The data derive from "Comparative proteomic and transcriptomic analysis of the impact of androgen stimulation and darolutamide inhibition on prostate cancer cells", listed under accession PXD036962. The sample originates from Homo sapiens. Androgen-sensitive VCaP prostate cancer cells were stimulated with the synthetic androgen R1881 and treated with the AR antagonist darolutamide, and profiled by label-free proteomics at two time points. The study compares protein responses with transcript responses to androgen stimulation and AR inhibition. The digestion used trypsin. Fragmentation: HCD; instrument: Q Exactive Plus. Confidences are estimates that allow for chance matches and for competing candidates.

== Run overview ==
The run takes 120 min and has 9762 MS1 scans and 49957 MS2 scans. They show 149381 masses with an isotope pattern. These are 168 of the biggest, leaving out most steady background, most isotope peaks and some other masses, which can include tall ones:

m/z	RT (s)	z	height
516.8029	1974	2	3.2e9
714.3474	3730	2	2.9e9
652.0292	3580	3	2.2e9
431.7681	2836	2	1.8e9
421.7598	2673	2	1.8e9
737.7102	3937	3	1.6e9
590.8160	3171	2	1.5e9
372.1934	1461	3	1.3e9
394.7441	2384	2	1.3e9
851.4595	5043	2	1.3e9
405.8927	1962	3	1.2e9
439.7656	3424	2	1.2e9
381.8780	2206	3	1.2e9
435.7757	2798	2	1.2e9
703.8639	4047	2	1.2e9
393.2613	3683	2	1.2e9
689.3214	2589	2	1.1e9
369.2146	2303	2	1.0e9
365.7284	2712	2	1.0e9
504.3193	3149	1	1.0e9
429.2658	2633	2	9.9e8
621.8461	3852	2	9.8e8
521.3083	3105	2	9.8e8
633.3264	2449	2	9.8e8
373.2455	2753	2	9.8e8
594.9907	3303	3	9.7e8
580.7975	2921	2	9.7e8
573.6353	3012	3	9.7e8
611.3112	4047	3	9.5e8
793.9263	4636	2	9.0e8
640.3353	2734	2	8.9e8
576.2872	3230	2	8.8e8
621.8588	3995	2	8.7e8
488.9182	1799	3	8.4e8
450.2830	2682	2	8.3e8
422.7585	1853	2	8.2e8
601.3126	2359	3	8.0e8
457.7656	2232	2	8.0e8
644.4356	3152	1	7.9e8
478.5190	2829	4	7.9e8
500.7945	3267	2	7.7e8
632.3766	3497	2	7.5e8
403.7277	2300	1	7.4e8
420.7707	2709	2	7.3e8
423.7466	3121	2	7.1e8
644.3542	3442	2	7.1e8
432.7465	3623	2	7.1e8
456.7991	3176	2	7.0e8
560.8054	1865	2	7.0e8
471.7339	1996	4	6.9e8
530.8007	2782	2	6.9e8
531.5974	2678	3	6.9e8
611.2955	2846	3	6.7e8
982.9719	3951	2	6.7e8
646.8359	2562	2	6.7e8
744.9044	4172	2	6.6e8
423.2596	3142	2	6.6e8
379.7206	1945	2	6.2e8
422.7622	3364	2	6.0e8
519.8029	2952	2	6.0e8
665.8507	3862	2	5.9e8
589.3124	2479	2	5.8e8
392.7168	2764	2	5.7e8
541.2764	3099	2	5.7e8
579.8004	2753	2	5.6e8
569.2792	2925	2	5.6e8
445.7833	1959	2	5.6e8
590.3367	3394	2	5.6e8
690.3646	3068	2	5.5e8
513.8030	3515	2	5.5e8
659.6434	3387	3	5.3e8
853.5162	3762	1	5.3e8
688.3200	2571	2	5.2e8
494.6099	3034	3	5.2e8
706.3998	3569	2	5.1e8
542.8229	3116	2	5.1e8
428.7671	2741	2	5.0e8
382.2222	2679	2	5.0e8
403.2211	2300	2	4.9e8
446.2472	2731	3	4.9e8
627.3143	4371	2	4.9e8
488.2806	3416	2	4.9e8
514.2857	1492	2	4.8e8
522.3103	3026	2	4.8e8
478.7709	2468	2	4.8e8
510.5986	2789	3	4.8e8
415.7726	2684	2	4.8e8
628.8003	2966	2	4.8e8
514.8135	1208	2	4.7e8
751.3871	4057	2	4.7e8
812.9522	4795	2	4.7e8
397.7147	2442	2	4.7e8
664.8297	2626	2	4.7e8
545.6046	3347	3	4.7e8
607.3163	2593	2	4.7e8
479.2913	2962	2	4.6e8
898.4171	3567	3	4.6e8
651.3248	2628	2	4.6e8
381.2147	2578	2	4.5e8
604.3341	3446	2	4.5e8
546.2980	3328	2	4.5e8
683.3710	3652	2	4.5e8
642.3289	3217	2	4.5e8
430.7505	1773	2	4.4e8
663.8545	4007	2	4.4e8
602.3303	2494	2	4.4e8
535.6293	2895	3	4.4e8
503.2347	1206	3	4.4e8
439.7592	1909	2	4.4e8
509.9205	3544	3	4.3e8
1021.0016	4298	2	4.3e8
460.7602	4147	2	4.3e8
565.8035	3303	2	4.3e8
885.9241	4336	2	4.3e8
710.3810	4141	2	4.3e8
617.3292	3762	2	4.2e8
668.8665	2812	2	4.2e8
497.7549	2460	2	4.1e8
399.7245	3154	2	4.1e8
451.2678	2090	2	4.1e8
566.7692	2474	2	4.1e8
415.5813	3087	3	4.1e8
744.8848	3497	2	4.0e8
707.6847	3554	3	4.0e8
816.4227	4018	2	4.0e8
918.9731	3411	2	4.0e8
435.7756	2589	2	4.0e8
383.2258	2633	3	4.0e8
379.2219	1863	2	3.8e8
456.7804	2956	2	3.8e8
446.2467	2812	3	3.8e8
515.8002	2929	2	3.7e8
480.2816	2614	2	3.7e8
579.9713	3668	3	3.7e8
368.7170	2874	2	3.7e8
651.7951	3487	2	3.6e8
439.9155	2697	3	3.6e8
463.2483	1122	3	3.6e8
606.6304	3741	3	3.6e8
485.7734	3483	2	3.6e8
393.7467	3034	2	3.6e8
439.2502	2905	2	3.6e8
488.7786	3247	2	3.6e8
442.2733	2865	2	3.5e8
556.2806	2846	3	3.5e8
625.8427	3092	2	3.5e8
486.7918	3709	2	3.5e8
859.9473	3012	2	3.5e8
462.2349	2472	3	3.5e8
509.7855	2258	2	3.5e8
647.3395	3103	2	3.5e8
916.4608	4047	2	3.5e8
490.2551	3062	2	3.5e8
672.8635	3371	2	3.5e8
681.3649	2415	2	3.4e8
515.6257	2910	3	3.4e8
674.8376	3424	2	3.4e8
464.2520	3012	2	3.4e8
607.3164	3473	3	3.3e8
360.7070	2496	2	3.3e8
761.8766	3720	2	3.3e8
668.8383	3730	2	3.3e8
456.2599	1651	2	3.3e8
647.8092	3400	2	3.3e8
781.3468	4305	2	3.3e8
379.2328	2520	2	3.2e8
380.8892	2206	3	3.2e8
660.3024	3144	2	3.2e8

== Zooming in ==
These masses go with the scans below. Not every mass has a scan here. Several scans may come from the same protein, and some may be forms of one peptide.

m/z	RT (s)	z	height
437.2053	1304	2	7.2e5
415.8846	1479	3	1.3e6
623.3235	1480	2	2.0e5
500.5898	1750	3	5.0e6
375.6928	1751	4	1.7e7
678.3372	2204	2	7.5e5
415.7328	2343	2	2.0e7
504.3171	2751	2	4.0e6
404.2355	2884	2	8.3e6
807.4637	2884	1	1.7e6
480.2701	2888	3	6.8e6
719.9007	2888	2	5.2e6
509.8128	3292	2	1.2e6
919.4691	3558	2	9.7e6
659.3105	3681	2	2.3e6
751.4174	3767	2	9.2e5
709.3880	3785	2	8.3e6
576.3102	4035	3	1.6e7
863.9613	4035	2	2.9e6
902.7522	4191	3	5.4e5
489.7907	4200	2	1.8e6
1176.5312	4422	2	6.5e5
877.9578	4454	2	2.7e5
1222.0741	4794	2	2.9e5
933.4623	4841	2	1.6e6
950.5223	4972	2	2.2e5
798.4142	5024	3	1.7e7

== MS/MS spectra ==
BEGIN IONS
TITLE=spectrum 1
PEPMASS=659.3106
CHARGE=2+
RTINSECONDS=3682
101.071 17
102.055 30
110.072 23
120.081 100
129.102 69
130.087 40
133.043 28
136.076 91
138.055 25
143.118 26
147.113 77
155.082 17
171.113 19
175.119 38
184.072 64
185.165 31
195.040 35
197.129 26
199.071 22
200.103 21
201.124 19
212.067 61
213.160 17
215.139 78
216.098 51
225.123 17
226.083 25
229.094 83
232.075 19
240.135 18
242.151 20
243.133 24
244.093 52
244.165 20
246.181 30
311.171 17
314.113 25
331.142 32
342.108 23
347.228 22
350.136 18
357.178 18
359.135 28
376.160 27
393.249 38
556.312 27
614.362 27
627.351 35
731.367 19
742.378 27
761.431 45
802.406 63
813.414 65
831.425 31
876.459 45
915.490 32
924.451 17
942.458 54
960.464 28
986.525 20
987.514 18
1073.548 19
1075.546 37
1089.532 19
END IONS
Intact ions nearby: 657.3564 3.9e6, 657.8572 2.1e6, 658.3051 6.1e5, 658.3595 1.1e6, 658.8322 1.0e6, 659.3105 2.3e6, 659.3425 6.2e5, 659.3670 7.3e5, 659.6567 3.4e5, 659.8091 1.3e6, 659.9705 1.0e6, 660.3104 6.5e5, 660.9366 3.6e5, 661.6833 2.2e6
Assignment: NNFEADAYFVK (confidence 99%)
Annotated peaks: 147.113 = y1; 246.181 = y2; 393.249 = y3; 556.312 = y4; 627.351 = y5; 742.378 = y6; 813.414 = y7; 942.458 = y8; 1089.532 = y9; 229.094 = b2; 376.160 = b3; 129.102 = y1-H2O; 130.087 = y1-NH3; 924.451 = y8-H2O; 212.067 = b2-NH3; 359.135 = b3-NH3; 350.136 = internal-DAY; 102.055 = E immonium; 120.081 = F immonium; 136.076 = Y immonium

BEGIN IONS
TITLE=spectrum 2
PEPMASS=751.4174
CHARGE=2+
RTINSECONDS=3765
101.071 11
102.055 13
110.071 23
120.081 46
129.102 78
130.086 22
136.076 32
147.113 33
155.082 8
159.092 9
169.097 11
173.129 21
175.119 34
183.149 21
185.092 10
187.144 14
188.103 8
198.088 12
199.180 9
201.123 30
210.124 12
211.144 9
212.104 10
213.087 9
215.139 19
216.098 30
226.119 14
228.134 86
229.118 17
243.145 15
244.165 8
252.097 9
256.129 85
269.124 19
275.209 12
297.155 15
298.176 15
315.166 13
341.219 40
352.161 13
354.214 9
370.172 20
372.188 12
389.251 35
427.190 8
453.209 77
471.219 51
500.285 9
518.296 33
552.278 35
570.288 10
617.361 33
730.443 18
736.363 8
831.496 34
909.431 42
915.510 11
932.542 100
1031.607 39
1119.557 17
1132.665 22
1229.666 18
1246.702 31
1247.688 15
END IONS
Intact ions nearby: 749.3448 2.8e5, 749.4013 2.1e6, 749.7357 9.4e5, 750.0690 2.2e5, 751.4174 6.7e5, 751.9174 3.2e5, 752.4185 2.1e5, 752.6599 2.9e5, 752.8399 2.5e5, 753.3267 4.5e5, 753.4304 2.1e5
Assignment: (+27.99)-AGVNTVTTLVENKK (confidence 90%)
Annotated peaks: 147.113 = y1; 275.209 = y2; 389.251 = y3; 518.296 = y4; 617.361 = y5; 730.443 = y6; 831.496 = y7; 932.542 = y8; 1031.607 = y9; 1132.665 = y10; 1246.702 = y11; 256.129 = b3; 370.172 = b4; 471.219 = b5; 570.288 = b6; 129.102 = y1-H2O; 130.086 = y1-NH3; 500.285 = y4-H2O; 915.510 = y8-NH3; 1229.666 = y11-NH3; 352.161 = b4-H2O; 453.209 = b5-H2O; 552.278 = b6-H2O; 228.134 = a3; 173.129 = internal-TV-CO; 187.144 = internal-TL-CO; 188.103 = internal-NT-CO; 198.088 = internal-NT-H2O; 201.123 = internal-TV; 215.139 = internal-TL; 216.098 = internal-NT; 229.118 = internal-VE; 243.145 = internal-NK; 297.155 = internal-VNT-H2O; 315.166 = internal-VNT; 372.188 = internal-ENK; 102.055 = E immonium

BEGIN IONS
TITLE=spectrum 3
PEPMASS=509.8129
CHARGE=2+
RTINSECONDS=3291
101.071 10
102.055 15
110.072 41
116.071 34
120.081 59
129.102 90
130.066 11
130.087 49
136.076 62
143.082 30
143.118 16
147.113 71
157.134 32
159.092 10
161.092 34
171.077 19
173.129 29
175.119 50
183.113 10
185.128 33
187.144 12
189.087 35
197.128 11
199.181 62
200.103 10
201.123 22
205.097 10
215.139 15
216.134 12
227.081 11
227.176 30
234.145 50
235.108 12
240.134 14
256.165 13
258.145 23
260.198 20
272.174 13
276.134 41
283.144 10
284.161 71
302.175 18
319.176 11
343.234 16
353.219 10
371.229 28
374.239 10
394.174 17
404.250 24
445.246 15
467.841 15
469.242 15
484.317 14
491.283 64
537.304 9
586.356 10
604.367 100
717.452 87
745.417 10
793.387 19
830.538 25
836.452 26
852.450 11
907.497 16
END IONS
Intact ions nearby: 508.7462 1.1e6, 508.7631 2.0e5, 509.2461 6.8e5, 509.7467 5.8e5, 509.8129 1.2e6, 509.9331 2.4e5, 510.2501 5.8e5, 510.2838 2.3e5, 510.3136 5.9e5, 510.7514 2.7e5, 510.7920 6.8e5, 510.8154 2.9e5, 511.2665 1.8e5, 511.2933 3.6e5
Assignment: STIIISGISK (confidence 99%)
Annotated peaks: 147.113 = y1; 234.145 = y2; 404.250 = y4; 491.283 = y5; 604.367 = y6; 717.452 = y7; 830.538 = y8; 189.087 = b2; 302.175 = b3; 129.102 = y1-H2O; 130.087 = y1-NH3; 216.134 = y2-H2O; 586.356 = y6-H2O; 171.077 = b2-H2O; 284.161 = b3-H2O; 161.092 = a2; 240.134 = internal-ISG-H2O; 258.145 = internal-ISG; 371.229 = internal-IISG
Further peaks fit a co-eluting peptide: LAADLYNIK [z=2] - 185.128 = b2; 256.165 = b3; 260.198 = y2; 374.239 = y3; 537.304 = y4; 836.452 = y7

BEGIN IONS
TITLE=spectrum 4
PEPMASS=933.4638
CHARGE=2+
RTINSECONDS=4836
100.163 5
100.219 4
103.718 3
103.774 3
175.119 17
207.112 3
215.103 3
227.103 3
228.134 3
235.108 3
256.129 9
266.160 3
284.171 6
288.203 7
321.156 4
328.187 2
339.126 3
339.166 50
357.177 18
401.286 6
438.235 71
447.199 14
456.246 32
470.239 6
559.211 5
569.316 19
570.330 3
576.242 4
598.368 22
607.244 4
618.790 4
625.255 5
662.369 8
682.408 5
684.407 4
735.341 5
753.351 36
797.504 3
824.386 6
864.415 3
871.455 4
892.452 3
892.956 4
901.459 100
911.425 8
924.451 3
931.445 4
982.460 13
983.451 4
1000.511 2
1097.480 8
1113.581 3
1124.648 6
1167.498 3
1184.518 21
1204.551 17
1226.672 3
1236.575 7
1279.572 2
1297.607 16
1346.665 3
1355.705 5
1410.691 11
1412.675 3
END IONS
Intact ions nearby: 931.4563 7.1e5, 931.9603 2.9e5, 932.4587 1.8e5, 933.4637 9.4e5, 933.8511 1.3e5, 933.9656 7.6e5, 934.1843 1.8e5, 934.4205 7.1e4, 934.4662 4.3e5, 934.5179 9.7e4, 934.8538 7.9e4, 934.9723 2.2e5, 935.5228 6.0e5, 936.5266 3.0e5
Assignment: (+27.99)-NLTVILSDASAPGEGEHK (confidence 90%)
Annotated peaks: 284.171 = y2; 470.239 = y4; 753.351 = y7; 824.386 = y8; 911.425 = y9; 982.460 = y10; 1097.480 = y11; 1184.518 = y12; 1297.607 = y13; 1410.691 = y14; 256.129 = b2; 357.177 = b3; 456.246 = b4; 682.408 = b6; 1113.581 = b11; 266.160 = y2-H2O; 735.341 = y7-H2O; 1167.498 = y12-NH3; 1279.572 = y13-H2O; 339.166 = b3-H2O; 438.235 = b4-H2O; 228.134 = a2; 924.451 = precursor-H2O²⁺; 607.244 = internal-PGEGEH

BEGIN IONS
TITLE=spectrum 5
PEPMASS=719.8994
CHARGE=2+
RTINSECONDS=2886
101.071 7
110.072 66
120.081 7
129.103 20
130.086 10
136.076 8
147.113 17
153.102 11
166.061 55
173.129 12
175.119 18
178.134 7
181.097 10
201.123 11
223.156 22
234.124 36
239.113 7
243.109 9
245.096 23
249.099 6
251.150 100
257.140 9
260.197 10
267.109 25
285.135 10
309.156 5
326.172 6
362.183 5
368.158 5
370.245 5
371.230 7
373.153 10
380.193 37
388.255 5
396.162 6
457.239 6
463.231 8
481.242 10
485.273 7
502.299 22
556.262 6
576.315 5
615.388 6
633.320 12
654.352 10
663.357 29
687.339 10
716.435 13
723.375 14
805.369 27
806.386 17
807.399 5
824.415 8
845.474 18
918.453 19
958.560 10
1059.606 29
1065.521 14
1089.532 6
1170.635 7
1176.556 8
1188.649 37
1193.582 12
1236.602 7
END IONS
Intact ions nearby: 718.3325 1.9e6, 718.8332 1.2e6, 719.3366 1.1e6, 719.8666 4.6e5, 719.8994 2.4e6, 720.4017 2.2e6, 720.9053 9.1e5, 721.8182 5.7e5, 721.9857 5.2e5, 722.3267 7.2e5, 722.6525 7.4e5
Assignment: IHETIETINQLK (confidence 99%)
Annotated peaks: 147.113 = y1; 260.197 = y2; 388.255 = y3; 502.299 = y4; 615.388 = y5; 716.435 = y6; 845.474 = y7; 958.560 = y8; 1059.606 = y9; 1188.649 = y10; 663.357 = y11²⁺; 251.150 = b2; 380.193 = b3; 481.242 = b4; 824.415 = b7; 129.103 = y1-H2O; 130.086 = y1-NH3; 370.245 = y3-H2O; 371.230 = y3-NH3; 485.273 = y4-NH3; 1170.635 = y10-H2O; 654.352 = y11-H2O²⁺; 463.231 = b4-H2O; 576.315 = b5-H2O; 223.156 = a2; 239.113 = internal-HE-CO; 243.109 = internal-NQ; 249.099 = internal-HE-H2O; 267.109 = internal-HE; 368.158 = internal-HET; 457.239 = internal-TINQ; 101.071 = Q immonium; 110.072 = H immonium

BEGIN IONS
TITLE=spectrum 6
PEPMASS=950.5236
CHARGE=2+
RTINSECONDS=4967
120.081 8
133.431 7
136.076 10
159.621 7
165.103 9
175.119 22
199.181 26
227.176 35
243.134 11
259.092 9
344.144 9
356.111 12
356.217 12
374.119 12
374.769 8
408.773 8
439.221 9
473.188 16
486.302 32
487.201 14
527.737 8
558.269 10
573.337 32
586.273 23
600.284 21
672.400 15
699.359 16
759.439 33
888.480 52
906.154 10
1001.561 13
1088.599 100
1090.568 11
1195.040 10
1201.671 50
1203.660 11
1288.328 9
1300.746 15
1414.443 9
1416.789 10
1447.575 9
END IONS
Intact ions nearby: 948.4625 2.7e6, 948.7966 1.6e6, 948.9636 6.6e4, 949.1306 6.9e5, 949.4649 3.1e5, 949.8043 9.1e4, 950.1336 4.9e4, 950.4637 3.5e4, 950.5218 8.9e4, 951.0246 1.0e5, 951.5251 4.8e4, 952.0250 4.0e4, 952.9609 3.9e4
Assignment: LLEEDVISIESVSPTLR (confidence 99%)
Annotated peaks: 175.119 = y1; 486.302 = y4; 573.337 = y5; 672.400 = y6; 759.439 = y7; 888.480 = y8; 1001.561 = y9; 1088.599 = y10; 1201.671 = y11; 1300.746 = y12; 227.176 = b2; 356.217 = b3; 600.284 = b5; 699.359 = b6; 199.181 = a2; 243.134 = internal-LE; 259.092 = internal-EE; 344.144 = internal-EDV; 356.111 = internal-EED-H2O; 374.119 = internal-EED; 473.188 = internal-EEDV; 487.201 = internal-LEED

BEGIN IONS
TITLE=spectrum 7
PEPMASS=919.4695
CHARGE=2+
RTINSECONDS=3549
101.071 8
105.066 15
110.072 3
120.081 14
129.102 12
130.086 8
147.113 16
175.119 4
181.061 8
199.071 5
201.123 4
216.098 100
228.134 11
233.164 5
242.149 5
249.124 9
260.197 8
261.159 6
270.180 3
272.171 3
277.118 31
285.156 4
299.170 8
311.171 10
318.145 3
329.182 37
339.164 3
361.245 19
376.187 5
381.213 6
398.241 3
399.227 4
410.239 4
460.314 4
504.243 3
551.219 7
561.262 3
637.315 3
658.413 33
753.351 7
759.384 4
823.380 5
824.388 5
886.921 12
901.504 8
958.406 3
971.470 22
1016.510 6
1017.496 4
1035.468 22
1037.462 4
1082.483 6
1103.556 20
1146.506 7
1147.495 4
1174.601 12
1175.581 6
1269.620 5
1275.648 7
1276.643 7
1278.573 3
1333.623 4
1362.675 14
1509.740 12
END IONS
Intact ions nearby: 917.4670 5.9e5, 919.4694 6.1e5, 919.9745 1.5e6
Against scan 4, this peptide measures about 27.99 Da lighter. Shared peaks include that scan's y7 and y8. Moved by the same mass: scan 4's b2 to 228.134, b3 to 329.182.
Assignment: NLTVILSDASAPGEGEHK (confidence 80%); alternatively SQIFSTASDNQPTVTIK with an M+1 precursor (confidence 15%)
Annotated peaks (best match): 147.113 = y1; 753.351 = y7; 824.388 = y8; 1509.740 = y15; 228.134 = b2; 329.182 = b3; 129.102 = y1-H2O; 130.086 = y1-NH3; 311.171 = b3-H2O; 410.239 = b4-H2O; 110.072 = H immonium

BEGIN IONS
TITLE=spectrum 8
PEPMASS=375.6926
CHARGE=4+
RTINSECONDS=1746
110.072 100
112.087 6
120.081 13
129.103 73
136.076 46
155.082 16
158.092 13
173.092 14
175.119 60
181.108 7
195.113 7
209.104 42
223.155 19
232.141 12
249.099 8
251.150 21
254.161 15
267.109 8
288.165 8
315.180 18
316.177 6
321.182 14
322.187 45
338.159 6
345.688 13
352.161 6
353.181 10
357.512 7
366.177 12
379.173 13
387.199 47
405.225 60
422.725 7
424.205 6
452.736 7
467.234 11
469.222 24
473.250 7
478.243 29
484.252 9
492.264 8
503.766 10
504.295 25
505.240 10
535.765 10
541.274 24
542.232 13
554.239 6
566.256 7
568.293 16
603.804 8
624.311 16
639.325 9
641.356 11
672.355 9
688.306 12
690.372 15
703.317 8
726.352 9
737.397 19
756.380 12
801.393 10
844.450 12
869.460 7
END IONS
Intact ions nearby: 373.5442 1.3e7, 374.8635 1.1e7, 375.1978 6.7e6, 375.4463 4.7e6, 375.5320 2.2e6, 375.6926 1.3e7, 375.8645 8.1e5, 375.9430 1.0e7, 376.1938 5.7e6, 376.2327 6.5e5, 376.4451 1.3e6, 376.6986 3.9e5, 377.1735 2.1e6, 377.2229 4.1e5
Assignment: TKAEHLDHVM(+15.99)FR (confidence 99%)
Annotated peaks: 175.119 = y1; 322.187 = y2; 469.222 = y3; 568.293 = y4; 353.181 = y5²⁺; 467.234 = y7²⁺; 535.765 = y8²⁺; 357.512 = y8³⁺; 424.205 = y10³⁺; 158.092 = y1-NH3; 405.225 = y3-CH4SO; 504.295 = y4-CH4SO; 641.356 = y5-CH4SO; 321.182 = y5-CH4SO²⁺; 756.380 = y6-CH4SO; 869.460 = y7-CH4SO; 503.766 = y8-CH4SO²⁺; 352.161 = internal-DHV; 366.177 = internal-HLD; 110.072 = H immonium; 112.087 = R-NH3 immonium; 120.081 = F immonium

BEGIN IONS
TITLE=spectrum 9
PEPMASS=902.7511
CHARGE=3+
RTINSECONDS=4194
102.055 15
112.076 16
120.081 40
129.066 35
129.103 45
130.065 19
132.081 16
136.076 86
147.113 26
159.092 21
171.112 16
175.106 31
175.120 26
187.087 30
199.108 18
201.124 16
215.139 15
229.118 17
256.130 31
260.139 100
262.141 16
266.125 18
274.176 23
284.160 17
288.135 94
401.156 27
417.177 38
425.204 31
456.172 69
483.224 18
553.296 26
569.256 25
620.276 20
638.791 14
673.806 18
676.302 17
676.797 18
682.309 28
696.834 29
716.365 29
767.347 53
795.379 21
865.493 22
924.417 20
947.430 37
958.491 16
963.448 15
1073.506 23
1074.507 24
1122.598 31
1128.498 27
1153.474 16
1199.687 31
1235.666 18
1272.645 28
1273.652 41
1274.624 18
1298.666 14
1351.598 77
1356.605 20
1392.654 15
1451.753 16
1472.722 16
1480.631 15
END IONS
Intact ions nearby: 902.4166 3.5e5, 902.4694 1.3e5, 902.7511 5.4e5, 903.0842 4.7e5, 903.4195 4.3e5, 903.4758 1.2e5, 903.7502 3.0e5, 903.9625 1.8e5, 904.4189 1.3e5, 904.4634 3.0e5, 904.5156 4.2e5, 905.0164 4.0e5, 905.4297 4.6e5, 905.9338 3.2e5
Assignment: TWELANNM(+15.99)QEAQSIDEIYKYDK with an M+1 precursor (confidence 30%); alternatively TWELAN(+0.98)NM(+15.99)QEAQSIDEIYKYDK (confidence 30%); alternatively TWELANN(+0.98)M(+15.99)QEAQSIDEIYKYDK (confidence 30%); alternatively TWELANNM(+15.99)Q(+0.98)EAQSIDEIYKYDK (confidence 5%)
Annotated peaks (best match): 147.113 = y1; 262.141 = y2; 425.204 = y3; 553.296 = y4; 716.365 = y5; 958.491 = y7; 1472.722 = y12; 288.135 = b2; 417.177 = b3; 129.103 = y1-H2O; 260.139 = a2; 102.055 = E immonium; 136.076 = Y immonium; 159.092 = W immonium

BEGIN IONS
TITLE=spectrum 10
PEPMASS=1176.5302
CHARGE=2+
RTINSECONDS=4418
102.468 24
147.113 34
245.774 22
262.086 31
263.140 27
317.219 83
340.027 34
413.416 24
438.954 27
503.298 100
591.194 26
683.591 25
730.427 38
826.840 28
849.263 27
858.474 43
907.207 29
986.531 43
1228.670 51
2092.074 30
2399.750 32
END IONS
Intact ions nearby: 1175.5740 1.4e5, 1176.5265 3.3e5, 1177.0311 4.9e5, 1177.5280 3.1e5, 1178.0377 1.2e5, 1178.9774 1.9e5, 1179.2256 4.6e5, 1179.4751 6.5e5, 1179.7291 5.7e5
Assignment: AAGM(+15.99)NM(+15.99)EEEEELQQNLWGLK (confidence 90%)
Annotated peaks: 147.113 = y1; 317.219 = y3; 503.298 = y4; 730.427 = y6; 1228.670 = y10; 591.194 = b6-NH3; 262.086 = internal-M(+15.99)N

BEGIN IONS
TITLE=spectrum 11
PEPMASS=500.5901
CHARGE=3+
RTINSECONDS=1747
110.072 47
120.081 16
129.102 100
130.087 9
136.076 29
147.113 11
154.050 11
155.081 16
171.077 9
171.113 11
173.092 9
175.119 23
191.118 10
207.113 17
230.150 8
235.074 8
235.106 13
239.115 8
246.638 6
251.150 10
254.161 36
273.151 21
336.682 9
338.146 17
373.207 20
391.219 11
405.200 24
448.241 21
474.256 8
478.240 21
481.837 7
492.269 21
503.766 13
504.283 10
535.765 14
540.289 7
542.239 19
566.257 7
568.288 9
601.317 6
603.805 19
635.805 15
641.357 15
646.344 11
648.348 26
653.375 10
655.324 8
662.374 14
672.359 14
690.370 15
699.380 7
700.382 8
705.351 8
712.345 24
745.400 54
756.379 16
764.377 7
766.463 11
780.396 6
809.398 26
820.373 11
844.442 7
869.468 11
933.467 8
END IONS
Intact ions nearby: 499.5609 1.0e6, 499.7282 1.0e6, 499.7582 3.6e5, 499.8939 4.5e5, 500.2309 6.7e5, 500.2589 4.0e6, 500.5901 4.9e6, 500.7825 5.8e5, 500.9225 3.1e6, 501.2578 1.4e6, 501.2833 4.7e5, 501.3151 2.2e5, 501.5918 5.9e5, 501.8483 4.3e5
Same neutral mass as scan 8, in a different charge state and at about the same time. The peaks in common include that scan's y1, y4 and y8²⁺.
Assignment: TKAEHLDHVM(+15.99)FR (confidence 90%)
Annotated peaks: 175.119 = y1; 568.288 = y4; 705.351 = y5; 820.373 = y6; 933.467 = y7; 535.765 = y8²⁺; 635.805 = y10²⁺; 230.150 = b2; 641.357 = y5-CH4SO; 756.379 = y6-CH4SO; 869.468 = y7-CH4SO; 503.766 = y8-CH4SO²⁺; 603.805 = y10-CH4SO²⁺; 110.072 = H immonium; 120.081 = F immonium
Further peaks fit a co-eluting peptide: RPHTPTPGIYM(+15.99)GR [z=3] - 254.161 = b2; 391.219 = b3; 492.269 = b4; 542.239 = y4; 655.324 = y5; 690.370 = b6; 712.345 = y6; 809.398 = y7; 844.442 = b8

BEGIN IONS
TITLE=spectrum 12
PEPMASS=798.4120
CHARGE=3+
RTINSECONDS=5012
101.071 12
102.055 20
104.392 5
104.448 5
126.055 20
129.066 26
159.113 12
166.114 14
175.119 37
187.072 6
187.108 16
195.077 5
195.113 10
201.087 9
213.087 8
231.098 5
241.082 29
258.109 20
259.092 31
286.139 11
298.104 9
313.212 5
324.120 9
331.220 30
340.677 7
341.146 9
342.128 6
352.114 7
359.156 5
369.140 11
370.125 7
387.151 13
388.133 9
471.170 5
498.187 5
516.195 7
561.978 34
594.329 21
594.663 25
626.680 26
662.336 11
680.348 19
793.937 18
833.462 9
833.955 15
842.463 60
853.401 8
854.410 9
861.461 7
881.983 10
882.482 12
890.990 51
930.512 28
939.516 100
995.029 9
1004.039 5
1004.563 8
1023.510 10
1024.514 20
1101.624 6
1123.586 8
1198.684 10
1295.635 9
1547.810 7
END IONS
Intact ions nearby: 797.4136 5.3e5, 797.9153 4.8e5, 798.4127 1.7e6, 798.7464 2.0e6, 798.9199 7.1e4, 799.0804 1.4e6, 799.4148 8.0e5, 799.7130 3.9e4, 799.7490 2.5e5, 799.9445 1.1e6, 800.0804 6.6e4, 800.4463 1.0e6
Assignment: GAEEEPPPPLQAVLVADSFDRR (confidence 90%)
Annotated peaks: 175.119 = y1; 331.220 = y2; 166.114 = y2²⁺; 680.348 = y5; 340.677 = y5²⁺; 793.937 = y14²⁺; 842.463 = y15²⁺; 890.990 = y16²⁺; 939.516 = y17²⁺; 1004.039 = y18²⁺; 129.066 = b2; 258.109 = b3; 387.151 = b4; 516.195 = b5; 313.212 = y2-H2O; 662.336 = y5-H2O; 833.462 = y15-H2O²⁺; 833.955 = y15-NH3²⁺; 881.983 = y16-H2O²⁺; 882.482 = y16-NH3²⁺; 930.512 = y17-H2O²⁺; 995.029 = y18-H2O²⁺; 369.140 = b4-H2O; 498.187 = b5-H2O; 101.071 = a2; 359.156 = a4; 187.072 = internal-AD; 195.113 = internal-PP; 201.087 = internal-AE; 231.098 = internal-EE-CO; 241.082 = internal-EE-H2O; 259.092 = internal-EE; 286.139 = internal-VAD; 370.125 = internal-EEE-H2O; 388.133 = internal-EEE; 102.055 = E immonium

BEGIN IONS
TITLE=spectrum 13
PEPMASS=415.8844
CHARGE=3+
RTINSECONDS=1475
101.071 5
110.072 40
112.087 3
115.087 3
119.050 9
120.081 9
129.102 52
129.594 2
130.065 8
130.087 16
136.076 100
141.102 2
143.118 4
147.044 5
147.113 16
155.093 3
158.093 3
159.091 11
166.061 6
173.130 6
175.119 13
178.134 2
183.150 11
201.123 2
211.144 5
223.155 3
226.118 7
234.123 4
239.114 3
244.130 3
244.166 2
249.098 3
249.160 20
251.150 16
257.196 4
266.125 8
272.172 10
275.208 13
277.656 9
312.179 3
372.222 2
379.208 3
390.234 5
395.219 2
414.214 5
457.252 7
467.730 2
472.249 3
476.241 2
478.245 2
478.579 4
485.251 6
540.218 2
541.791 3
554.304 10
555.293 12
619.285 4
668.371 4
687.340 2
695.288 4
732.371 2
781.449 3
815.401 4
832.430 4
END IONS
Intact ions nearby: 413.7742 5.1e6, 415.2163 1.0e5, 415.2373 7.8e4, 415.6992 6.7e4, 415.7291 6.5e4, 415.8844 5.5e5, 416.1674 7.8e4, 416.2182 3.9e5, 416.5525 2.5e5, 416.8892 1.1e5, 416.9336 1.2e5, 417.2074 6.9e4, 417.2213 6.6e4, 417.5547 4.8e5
Assignment: YLHQQWDKK (confidence 99%)
Annotated peaks: 147.113 = y1; 275.208 = y2; 390.234 = y3; 832.430 = y6; 485.251 = y7²⁺; 541.791 = y8²⁺; 414.214 = b3; 129.102 = y1-H2O; 130.087 = y1-NH3; 257.196 = y2-H2O; 129.594 = y2-NH3²⁺; 372.222 = y3-H2O; 687.340 = y5-NH3; 815.401 = y6-NH3; 476.241 = y7-H2O²⁺; 249.160 = a2; 223.155 = internal-LH-CO; 244.130 = internal-DK; 251.150 = internal-LH; 266.125 = internal-HQ; 379.208 = internal-LHQ; 101.071 = Q immonium; 110.072 = H immonium; 136.076 = Y immonium; 159.091 = W immonium

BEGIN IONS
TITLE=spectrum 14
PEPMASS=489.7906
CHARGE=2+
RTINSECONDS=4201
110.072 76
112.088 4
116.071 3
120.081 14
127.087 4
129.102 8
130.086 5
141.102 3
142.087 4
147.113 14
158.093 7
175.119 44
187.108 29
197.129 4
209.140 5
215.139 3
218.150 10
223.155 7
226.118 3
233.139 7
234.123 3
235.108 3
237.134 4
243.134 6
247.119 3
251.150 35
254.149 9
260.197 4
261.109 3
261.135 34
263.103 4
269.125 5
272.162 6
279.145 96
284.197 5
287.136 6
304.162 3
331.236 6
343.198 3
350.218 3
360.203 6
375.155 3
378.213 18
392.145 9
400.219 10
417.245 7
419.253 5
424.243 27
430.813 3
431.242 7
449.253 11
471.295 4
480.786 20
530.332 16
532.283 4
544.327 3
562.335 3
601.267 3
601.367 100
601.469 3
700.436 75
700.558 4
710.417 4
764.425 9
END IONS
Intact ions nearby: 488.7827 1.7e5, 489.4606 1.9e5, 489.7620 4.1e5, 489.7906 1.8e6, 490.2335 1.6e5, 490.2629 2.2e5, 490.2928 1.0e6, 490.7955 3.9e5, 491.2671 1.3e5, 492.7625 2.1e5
Assignment: (+27.99)-LHVAILER (confidence 90%)
Annotated peaks: 175.119 = y1; 304.162 = y2; 417.245 = y3; 530.332 = y4; 601.367 = y5; 700.436 = y6; 419.253 = y7²⁺; 142.087 = b1; 279.145 = b2; 378.213 = b3; 449.253 = b4; 562.335 = b5; 158.093 = y1-NH3; 287.136 = y2-NH3; 400.219 = y3-NH3; 261.135 = b2-H2O; 360.203 = b3-H2O; 431.242 = b4-H2O; 544.327 = b5-H2O; 251.150 = a2; 350.218 = a3; 480.786 = precursor-H2O²⁺; 209.140 = internal-HV-CO; 215.139 = internal-LE-CO; 237.134 = internal-HV; 243.134 = internal-LE; 284.197 = internal-VAI; 110.072 = H immonium; 112.088 = R-NH3 immonium

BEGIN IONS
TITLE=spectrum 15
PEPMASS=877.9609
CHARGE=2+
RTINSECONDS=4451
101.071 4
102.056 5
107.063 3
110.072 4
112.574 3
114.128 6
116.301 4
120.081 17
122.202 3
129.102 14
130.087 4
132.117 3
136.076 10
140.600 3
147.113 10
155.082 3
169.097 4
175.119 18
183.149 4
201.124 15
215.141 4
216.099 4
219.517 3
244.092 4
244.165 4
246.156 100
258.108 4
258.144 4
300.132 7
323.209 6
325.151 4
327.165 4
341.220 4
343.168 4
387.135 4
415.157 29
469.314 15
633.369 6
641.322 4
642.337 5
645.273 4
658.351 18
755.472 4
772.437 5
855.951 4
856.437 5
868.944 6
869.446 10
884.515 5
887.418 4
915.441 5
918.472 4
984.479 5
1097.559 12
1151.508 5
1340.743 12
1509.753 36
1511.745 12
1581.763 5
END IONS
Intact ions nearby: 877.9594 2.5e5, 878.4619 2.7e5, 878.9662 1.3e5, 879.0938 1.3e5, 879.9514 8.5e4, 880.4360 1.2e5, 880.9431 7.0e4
Assignment: (+27.99)-RDDGTGQLLLPLSDAR (confidence 35%)
Annotated peaks: 175.119 = y1; 246.156 = y2; 658.351 = y6; 884.515 = y8; 1340.743 = y13; 300.132 = b2; 415.157 = b3; 984.479 = b9; 1097.559 = b10; 1509.753 = b14; 343.168 = y3-H2O; 641.322 = y6-NH3; 633.369 = y12-H2O²⁺; 868.944 = precursor-H2O²⁺; 869.446 = precursor-NH3²⁺; 201.124 = internal-LS; 216.099 = internal-GTG; 101.071 = Q immonium

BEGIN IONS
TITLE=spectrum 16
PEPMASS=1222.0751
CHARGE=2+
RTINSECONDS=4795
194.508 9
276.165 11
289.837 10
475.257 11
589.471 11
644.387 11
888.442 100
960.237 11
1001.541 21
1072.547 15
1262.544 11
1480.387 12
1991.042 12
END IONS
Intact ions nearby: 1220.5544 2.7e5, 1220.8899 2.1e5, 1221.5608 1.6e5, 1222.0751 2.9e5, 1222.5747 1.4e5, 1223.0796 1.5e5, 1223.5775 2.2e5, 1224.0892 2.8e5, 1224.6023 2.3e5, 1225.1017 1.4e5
Assignment: VDGETM(+15.99)IIM(+15.99)DSFALPVEGTETR (confidence 60%)
Annotated peaks: 276.165 = y2; 888.442 = y8; 1001.541 = y9; 1072.547 = y10; 475.257 = internal-TM(+15.99)II

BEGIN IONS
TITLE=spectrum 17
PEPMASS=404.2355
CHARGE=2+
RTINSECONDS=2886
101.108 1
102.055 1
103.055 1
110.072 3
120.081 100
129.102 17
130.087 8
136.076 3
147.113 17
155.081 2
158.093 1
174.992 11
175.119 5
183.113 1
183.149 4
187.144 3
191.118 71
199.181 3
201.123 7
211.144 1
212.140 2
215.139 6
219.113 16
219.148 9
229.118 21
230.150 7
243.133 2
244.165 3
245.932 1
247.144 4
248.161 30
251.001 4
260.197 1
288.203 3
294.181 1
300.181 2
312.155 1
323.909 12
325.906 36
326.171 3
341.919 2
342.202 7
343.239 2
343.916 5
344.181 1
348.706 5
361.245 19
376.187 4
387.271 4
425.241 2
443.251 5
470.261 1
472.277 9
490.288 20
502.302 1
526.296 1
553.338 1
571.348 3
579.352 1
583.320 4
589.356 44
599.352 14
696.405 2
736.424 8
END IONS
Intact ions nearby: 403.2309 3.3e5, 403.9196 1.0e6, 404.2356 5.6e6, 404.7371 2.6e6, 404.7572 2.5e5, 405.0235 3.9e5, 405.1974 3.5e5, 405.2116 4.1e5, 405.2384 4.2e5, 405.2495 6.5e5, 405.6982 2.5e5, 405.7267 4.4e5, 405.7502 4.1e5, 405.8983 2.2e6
Assignment: AFVELTK (confidence 99%)
Annotated peaks: 147.113 = y1; 248.161 = y2; 361.245 = y3; 490.288 = y4; 589.356 = y5; 736.424 = y6; 219.113 = b2; 129.102 = y1-H2O; 130.087 = y1-NH3; 230.150 = y2-H2O; 472.277 = y4-H2O; 571.348 = y5-H2O; 191.118 = a2; 187.144 = internal-LT-CO; 201.123 = internal-VE-CO; 215.139 = internal-LT; 219.148 = internal-FV-CO; 229.118 = internal-VE; 243.133 = internal-EL; 247.144 = internal-FV; 326.171 = internal-ELT-H2O; 342.202 = internal-VEL; 344.181 = internal-ELT; 376.187 = internal-FVE; 443.251 = internal-VELT; 101.108 = K immonium; 102.055 = E immonium; 120.081 = F immonium

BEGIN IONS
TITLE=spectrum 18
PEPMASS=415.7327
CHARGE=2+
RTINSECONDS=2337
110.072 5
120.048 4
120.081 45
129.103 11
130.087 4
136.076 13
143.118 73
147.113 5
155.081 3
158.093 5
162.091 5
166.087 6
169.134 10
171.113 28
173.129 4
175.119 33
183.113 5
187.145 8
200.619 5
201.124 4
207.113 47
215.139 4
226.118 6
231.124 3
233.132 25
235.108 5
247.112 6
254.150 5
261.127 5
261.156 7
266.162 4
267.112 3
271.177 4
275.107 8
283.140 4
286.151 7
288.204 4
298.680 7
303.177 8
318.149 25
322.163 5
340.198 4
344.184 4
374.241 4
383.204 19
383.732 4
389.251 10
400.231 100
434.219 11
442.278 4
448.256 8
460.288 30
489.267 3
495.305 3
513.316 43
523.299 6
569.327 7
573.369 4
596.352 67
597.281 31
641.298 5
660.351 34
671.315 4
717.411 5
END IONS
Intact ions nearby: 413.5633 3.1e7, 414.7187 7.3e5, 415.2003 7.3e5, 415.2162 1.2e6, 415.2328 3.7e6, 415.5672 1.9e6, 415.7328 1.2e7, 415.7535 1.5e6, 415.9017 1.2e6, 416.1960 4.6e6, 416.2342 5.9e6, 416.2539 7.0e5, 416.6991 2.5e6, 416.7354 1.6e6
Assignment: AVM(+15.99)LPGAR (confidence 99%)
Annotated peaks: 175.119 = y1; 303.177 = y3; 400.231 = y4; 200.619 = y4²⁺; 513.316 = y5; 660.351 = y6; 171.113 = b2; 318.149 = b3; 158.093 = y1-NH3; 286.151 = y3-NH3; 383.204 = y4-NH3; 596.352 = y6-CH4SO; 322.163 = y6-NH3²⁺; 254.150 = b3-CH4SO; 143.118 = a2; 383.732 = precursor-CH4SO²⁺; 155.081 = internal-PG; 226.118 = internal-PGA; 233.132 = internal-M(+15.99)L-CO; 247.112 = internal-VM(+15.99); 261.127 = internal-M(+15.99)L

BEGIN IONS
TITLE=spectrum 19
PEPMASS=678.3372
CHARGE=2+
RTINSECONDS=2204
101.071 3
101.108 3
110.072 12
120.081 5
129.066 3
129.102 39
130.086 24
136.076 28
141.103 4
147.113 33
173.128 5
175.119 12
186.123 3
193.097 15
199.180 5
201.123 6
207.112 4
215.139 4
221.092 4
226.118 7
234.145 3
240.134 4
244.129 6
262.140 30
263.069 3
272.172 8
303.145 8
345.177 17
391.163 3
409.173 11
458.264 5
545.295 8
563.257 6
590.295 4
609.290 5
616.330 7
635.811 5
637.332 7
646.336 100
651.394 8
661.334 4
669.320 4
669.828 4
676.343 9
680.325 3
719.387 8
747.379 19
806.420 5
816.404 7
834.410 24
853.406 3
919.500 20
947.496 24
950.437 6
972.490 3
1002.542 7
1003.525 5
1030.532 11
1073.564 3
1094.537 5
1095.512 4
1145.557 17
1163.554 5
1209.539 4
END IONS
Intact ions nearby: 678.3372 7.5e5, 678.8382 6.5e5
Assignment: YRENIASLM(+15.99)DK (confidence 99%)
Annotated peaks: 147.113 = y1; 262.140 = y2; 409.173 = y3; 609.290 = y5; 680.325 = y6; 563.257 = b4; 676.343 = b5; 747.379 = b6; 834.410 = b7; 947.496 = b8; 1094.537 = b9; 129.102 = y1-H2O; 130.086 = y1-NH3; 244.129 = y2-H2O; 345.177 = y3-CH4SO; 391.163 = y3-H2O; 458.264 = y4-CH4SO; 545.295 = y5-CH4SO; 616.330 = y6-CH4SO; 303.145 = b2-NH3; 816.404 = b7-H2O; 1030.532 = b9-CH4SO; 1145.557 = b10-CH4SO; 719.387 = a6; 806.420 = a7; 919.500 = a8; 646.336 = precursor-CH4SO²⁺; 669.828 = precursor-NH3²⁺; 101.108 = K immonium; 136.076 = Y immonium

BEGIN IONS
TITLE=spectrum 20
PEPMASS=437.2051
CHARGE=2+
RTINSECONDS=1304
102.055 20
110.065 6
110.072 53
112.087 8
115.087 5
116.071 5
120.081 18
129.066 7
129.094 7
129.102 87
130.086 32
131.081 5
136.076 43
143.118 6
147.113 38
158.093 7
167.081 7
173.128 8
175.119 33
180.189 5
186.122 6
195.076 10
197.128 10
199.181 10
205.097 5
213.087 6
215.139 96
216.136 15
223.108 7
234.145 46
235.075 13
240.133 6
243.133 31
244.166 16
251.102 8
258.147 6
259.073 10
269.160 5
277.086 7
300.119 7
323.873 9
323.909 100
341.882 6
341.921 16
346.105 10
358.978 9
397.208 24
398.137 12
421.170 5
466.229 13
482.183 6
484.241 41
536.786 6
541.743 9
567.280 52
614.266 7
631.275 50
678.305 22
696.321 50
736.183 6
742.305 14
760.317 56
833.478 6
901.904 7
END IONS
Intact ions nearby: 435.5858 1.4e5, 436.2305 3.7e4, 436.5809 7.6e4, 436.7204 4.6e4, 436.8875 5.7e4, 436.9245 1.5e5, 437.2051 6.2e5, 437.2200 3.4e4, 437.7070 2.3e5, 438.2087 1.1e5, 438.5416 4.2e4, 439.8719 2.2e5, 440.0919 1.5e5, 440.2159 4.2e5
Assignment: LEM(+15.99)SYSK (confidence 99%)
Annotated peaks: 147.113 = y1; 234.145 = y2; 397.208 = y3; 484.241 = y4; 631.275 = y5; 760.317 = y6; 243.133 = b2; 129.102 = y1-H2O; 130.086 = y1-NH3; 216.136 = y2-H2O; 466.229 = y4-H2O; 567.280 = y5-CH4SO; 696.321 = y6-CH4SO; 742.305 = y6-H2O; 215.139 = a2; 398.137 = internal-M(+15.99)SY; 102.055 = E immonium; 136.076 = Y immonium

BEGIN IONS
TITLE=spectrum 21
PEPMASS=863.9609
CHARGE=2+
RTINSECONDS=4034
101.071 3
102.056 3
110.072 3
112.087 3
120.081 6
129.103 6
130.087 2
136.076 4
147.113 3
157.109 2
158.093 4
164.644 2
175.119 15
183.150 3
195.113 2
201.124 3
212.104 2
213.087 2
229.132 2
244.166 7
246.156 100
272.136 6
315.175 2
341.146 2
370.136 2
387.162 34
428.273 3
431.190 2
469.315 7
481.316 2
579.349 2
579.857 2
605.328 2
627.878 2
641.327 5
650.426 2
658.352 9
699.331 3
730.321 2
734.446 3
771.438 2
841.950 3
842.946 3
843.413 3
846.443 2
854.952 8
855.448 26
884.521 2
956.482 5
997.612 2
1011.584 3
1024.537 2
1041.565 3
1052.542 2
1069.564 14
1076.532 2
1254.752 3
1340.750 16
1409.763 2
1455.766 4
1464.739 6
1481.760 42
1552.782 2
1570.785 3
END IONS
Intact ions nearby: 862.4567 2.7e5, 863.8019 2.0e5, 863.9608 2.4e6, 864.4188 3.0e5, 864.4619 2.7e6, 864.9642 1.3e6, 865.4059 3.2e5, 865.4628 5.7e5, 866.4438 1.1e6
Assignment: RDDGTGQLLLPLSDAR (confidence 99%)
Annotated peaks: 175.119 = y1; 246.156 = y2; 658.352 = y6; 771.438 = y7; 884.521 = y8; 997.612 = y9; 1340.750 = y13; 272.136 = b2; 387.162 = b3; 956.482 = b9; 1069.564 = b10; 1481.760 = b14; 157.109 = y1-H2O; 158.093 = y1-NH3; 229.132 = y2-NH3; 431.190 = y4-NH3; 641.327 = y6-NH3; 370.136 = b3-NH3; 1052.542 = b10-NH3; 1464.739 = b14-NH3; 1041.565 = a10; 854.952 = precursor-H2O²⁺; 855.448 = precursor-NH3²⁺; 201.124 = internal-LS; 101.071 = Q immonium; 112.087 = R-NH3 immonium

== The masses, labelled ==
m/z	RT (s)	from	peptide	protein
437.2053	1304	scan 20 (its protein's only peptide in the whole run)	LEM(+15.99)SYSK	DPAGT1 (rests on one peptide)
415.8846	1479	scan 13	YLHQQWDKK	DDA1
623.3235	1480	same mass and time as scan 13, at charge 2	YLHQQWDKK	DDA1
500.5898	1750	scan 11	TKAEHLDHVM(+15.99)FR	PGM3
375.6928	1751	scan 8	TKAEHLDHVM(+15.99)FR	PGM3
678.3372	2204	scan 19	YRENIASLM(+15.99)DK	VRK1
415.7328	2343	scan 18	AVM(+15.99)LPGAR	XRN2
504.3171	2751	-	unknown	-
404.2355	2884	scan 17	AFVELTK	PGM3
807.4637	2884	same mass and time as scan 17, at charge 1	AFVELTK	PGM3
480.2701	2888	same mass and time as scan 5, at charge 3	IHETIETINQLK	SMARCD1
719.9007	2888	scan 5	IHETIETINQLK	SMARCD1
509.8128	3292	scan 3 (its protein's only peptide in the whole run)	STIIISGISK	C2CD2 (rests on one peptide)
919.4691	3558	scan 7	NLTVILSDASAPGEGEHK (uncertain)	XRN2, if the peptide is right
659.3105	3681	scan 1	NNFEADAYFVK	ITFG1
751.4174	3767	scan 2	(+27.99)-AGVNTVTTLVENKK	RPL7A
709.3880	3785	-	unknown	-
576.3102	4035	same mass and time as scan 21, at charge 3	RDDGTGQLLLPLSDAR	PLEC
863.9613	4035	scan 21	RDDGTGQLLLPLSDAR	PLEC
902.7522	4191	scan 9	TWELANNM(+15.99)QEAQSIDEIYKYDK with an M+1 precursor (uncertain)	COPS5
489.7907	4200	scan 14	(+27.99)-LHVAILER	PLEC
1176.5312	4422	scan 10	AAGM(+15.99)NM(+15.99)EEEEELQQNLWGLK	EIF2B5
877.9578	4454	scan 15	(+27.99)-RDDGTGQLLLPLSDAR (only a guess)	PLEC, if the peptide is right
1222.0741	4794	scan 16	VDGETM(+15.99)IIM(+15.99)DSFALPVEGTETR (uncertain)	COPS5, if the peptide is right
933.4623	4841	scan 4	(+27.99)-NLTVILSDASAPGEGEHK	XRN2
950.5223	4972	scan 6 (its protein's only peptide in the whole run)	LLEEDVISIESVSPTLR	WDFY3 (rests on one peptide)
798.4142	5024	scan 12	GAEEEPPPPLQAVLVADSFDRR	EIF2B5

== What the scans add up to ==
- Scans 4 and 18: 2 peptides of 5'-3' exoribonuclease 2 (XRN2, Q9H0D6). These scans cover residues 190-207 and 768-775 of its 950 residues. Scan 7 may belong here too.
- Scans 8, 11 and 17: 2 peptides of Phosphoacetylglucosamine mutase (PGM3, O95394). These scans cover residues 30-41 and 190-196 of its 542 residues.
- Scans 10 and 12: 2 peptides of Translation initiation factor eIF2B subunit epsilon (EIF2B5, Q13144). These scans cover residues 34-55 and 499-518 of its 721 residues.
- Scans 14 and 21: 2 peptides of Plectin (PLEC, Q15149). These scans cover residues 510-517 and 4003-4018 of its 4684 residues. Scan 15 may belong here too.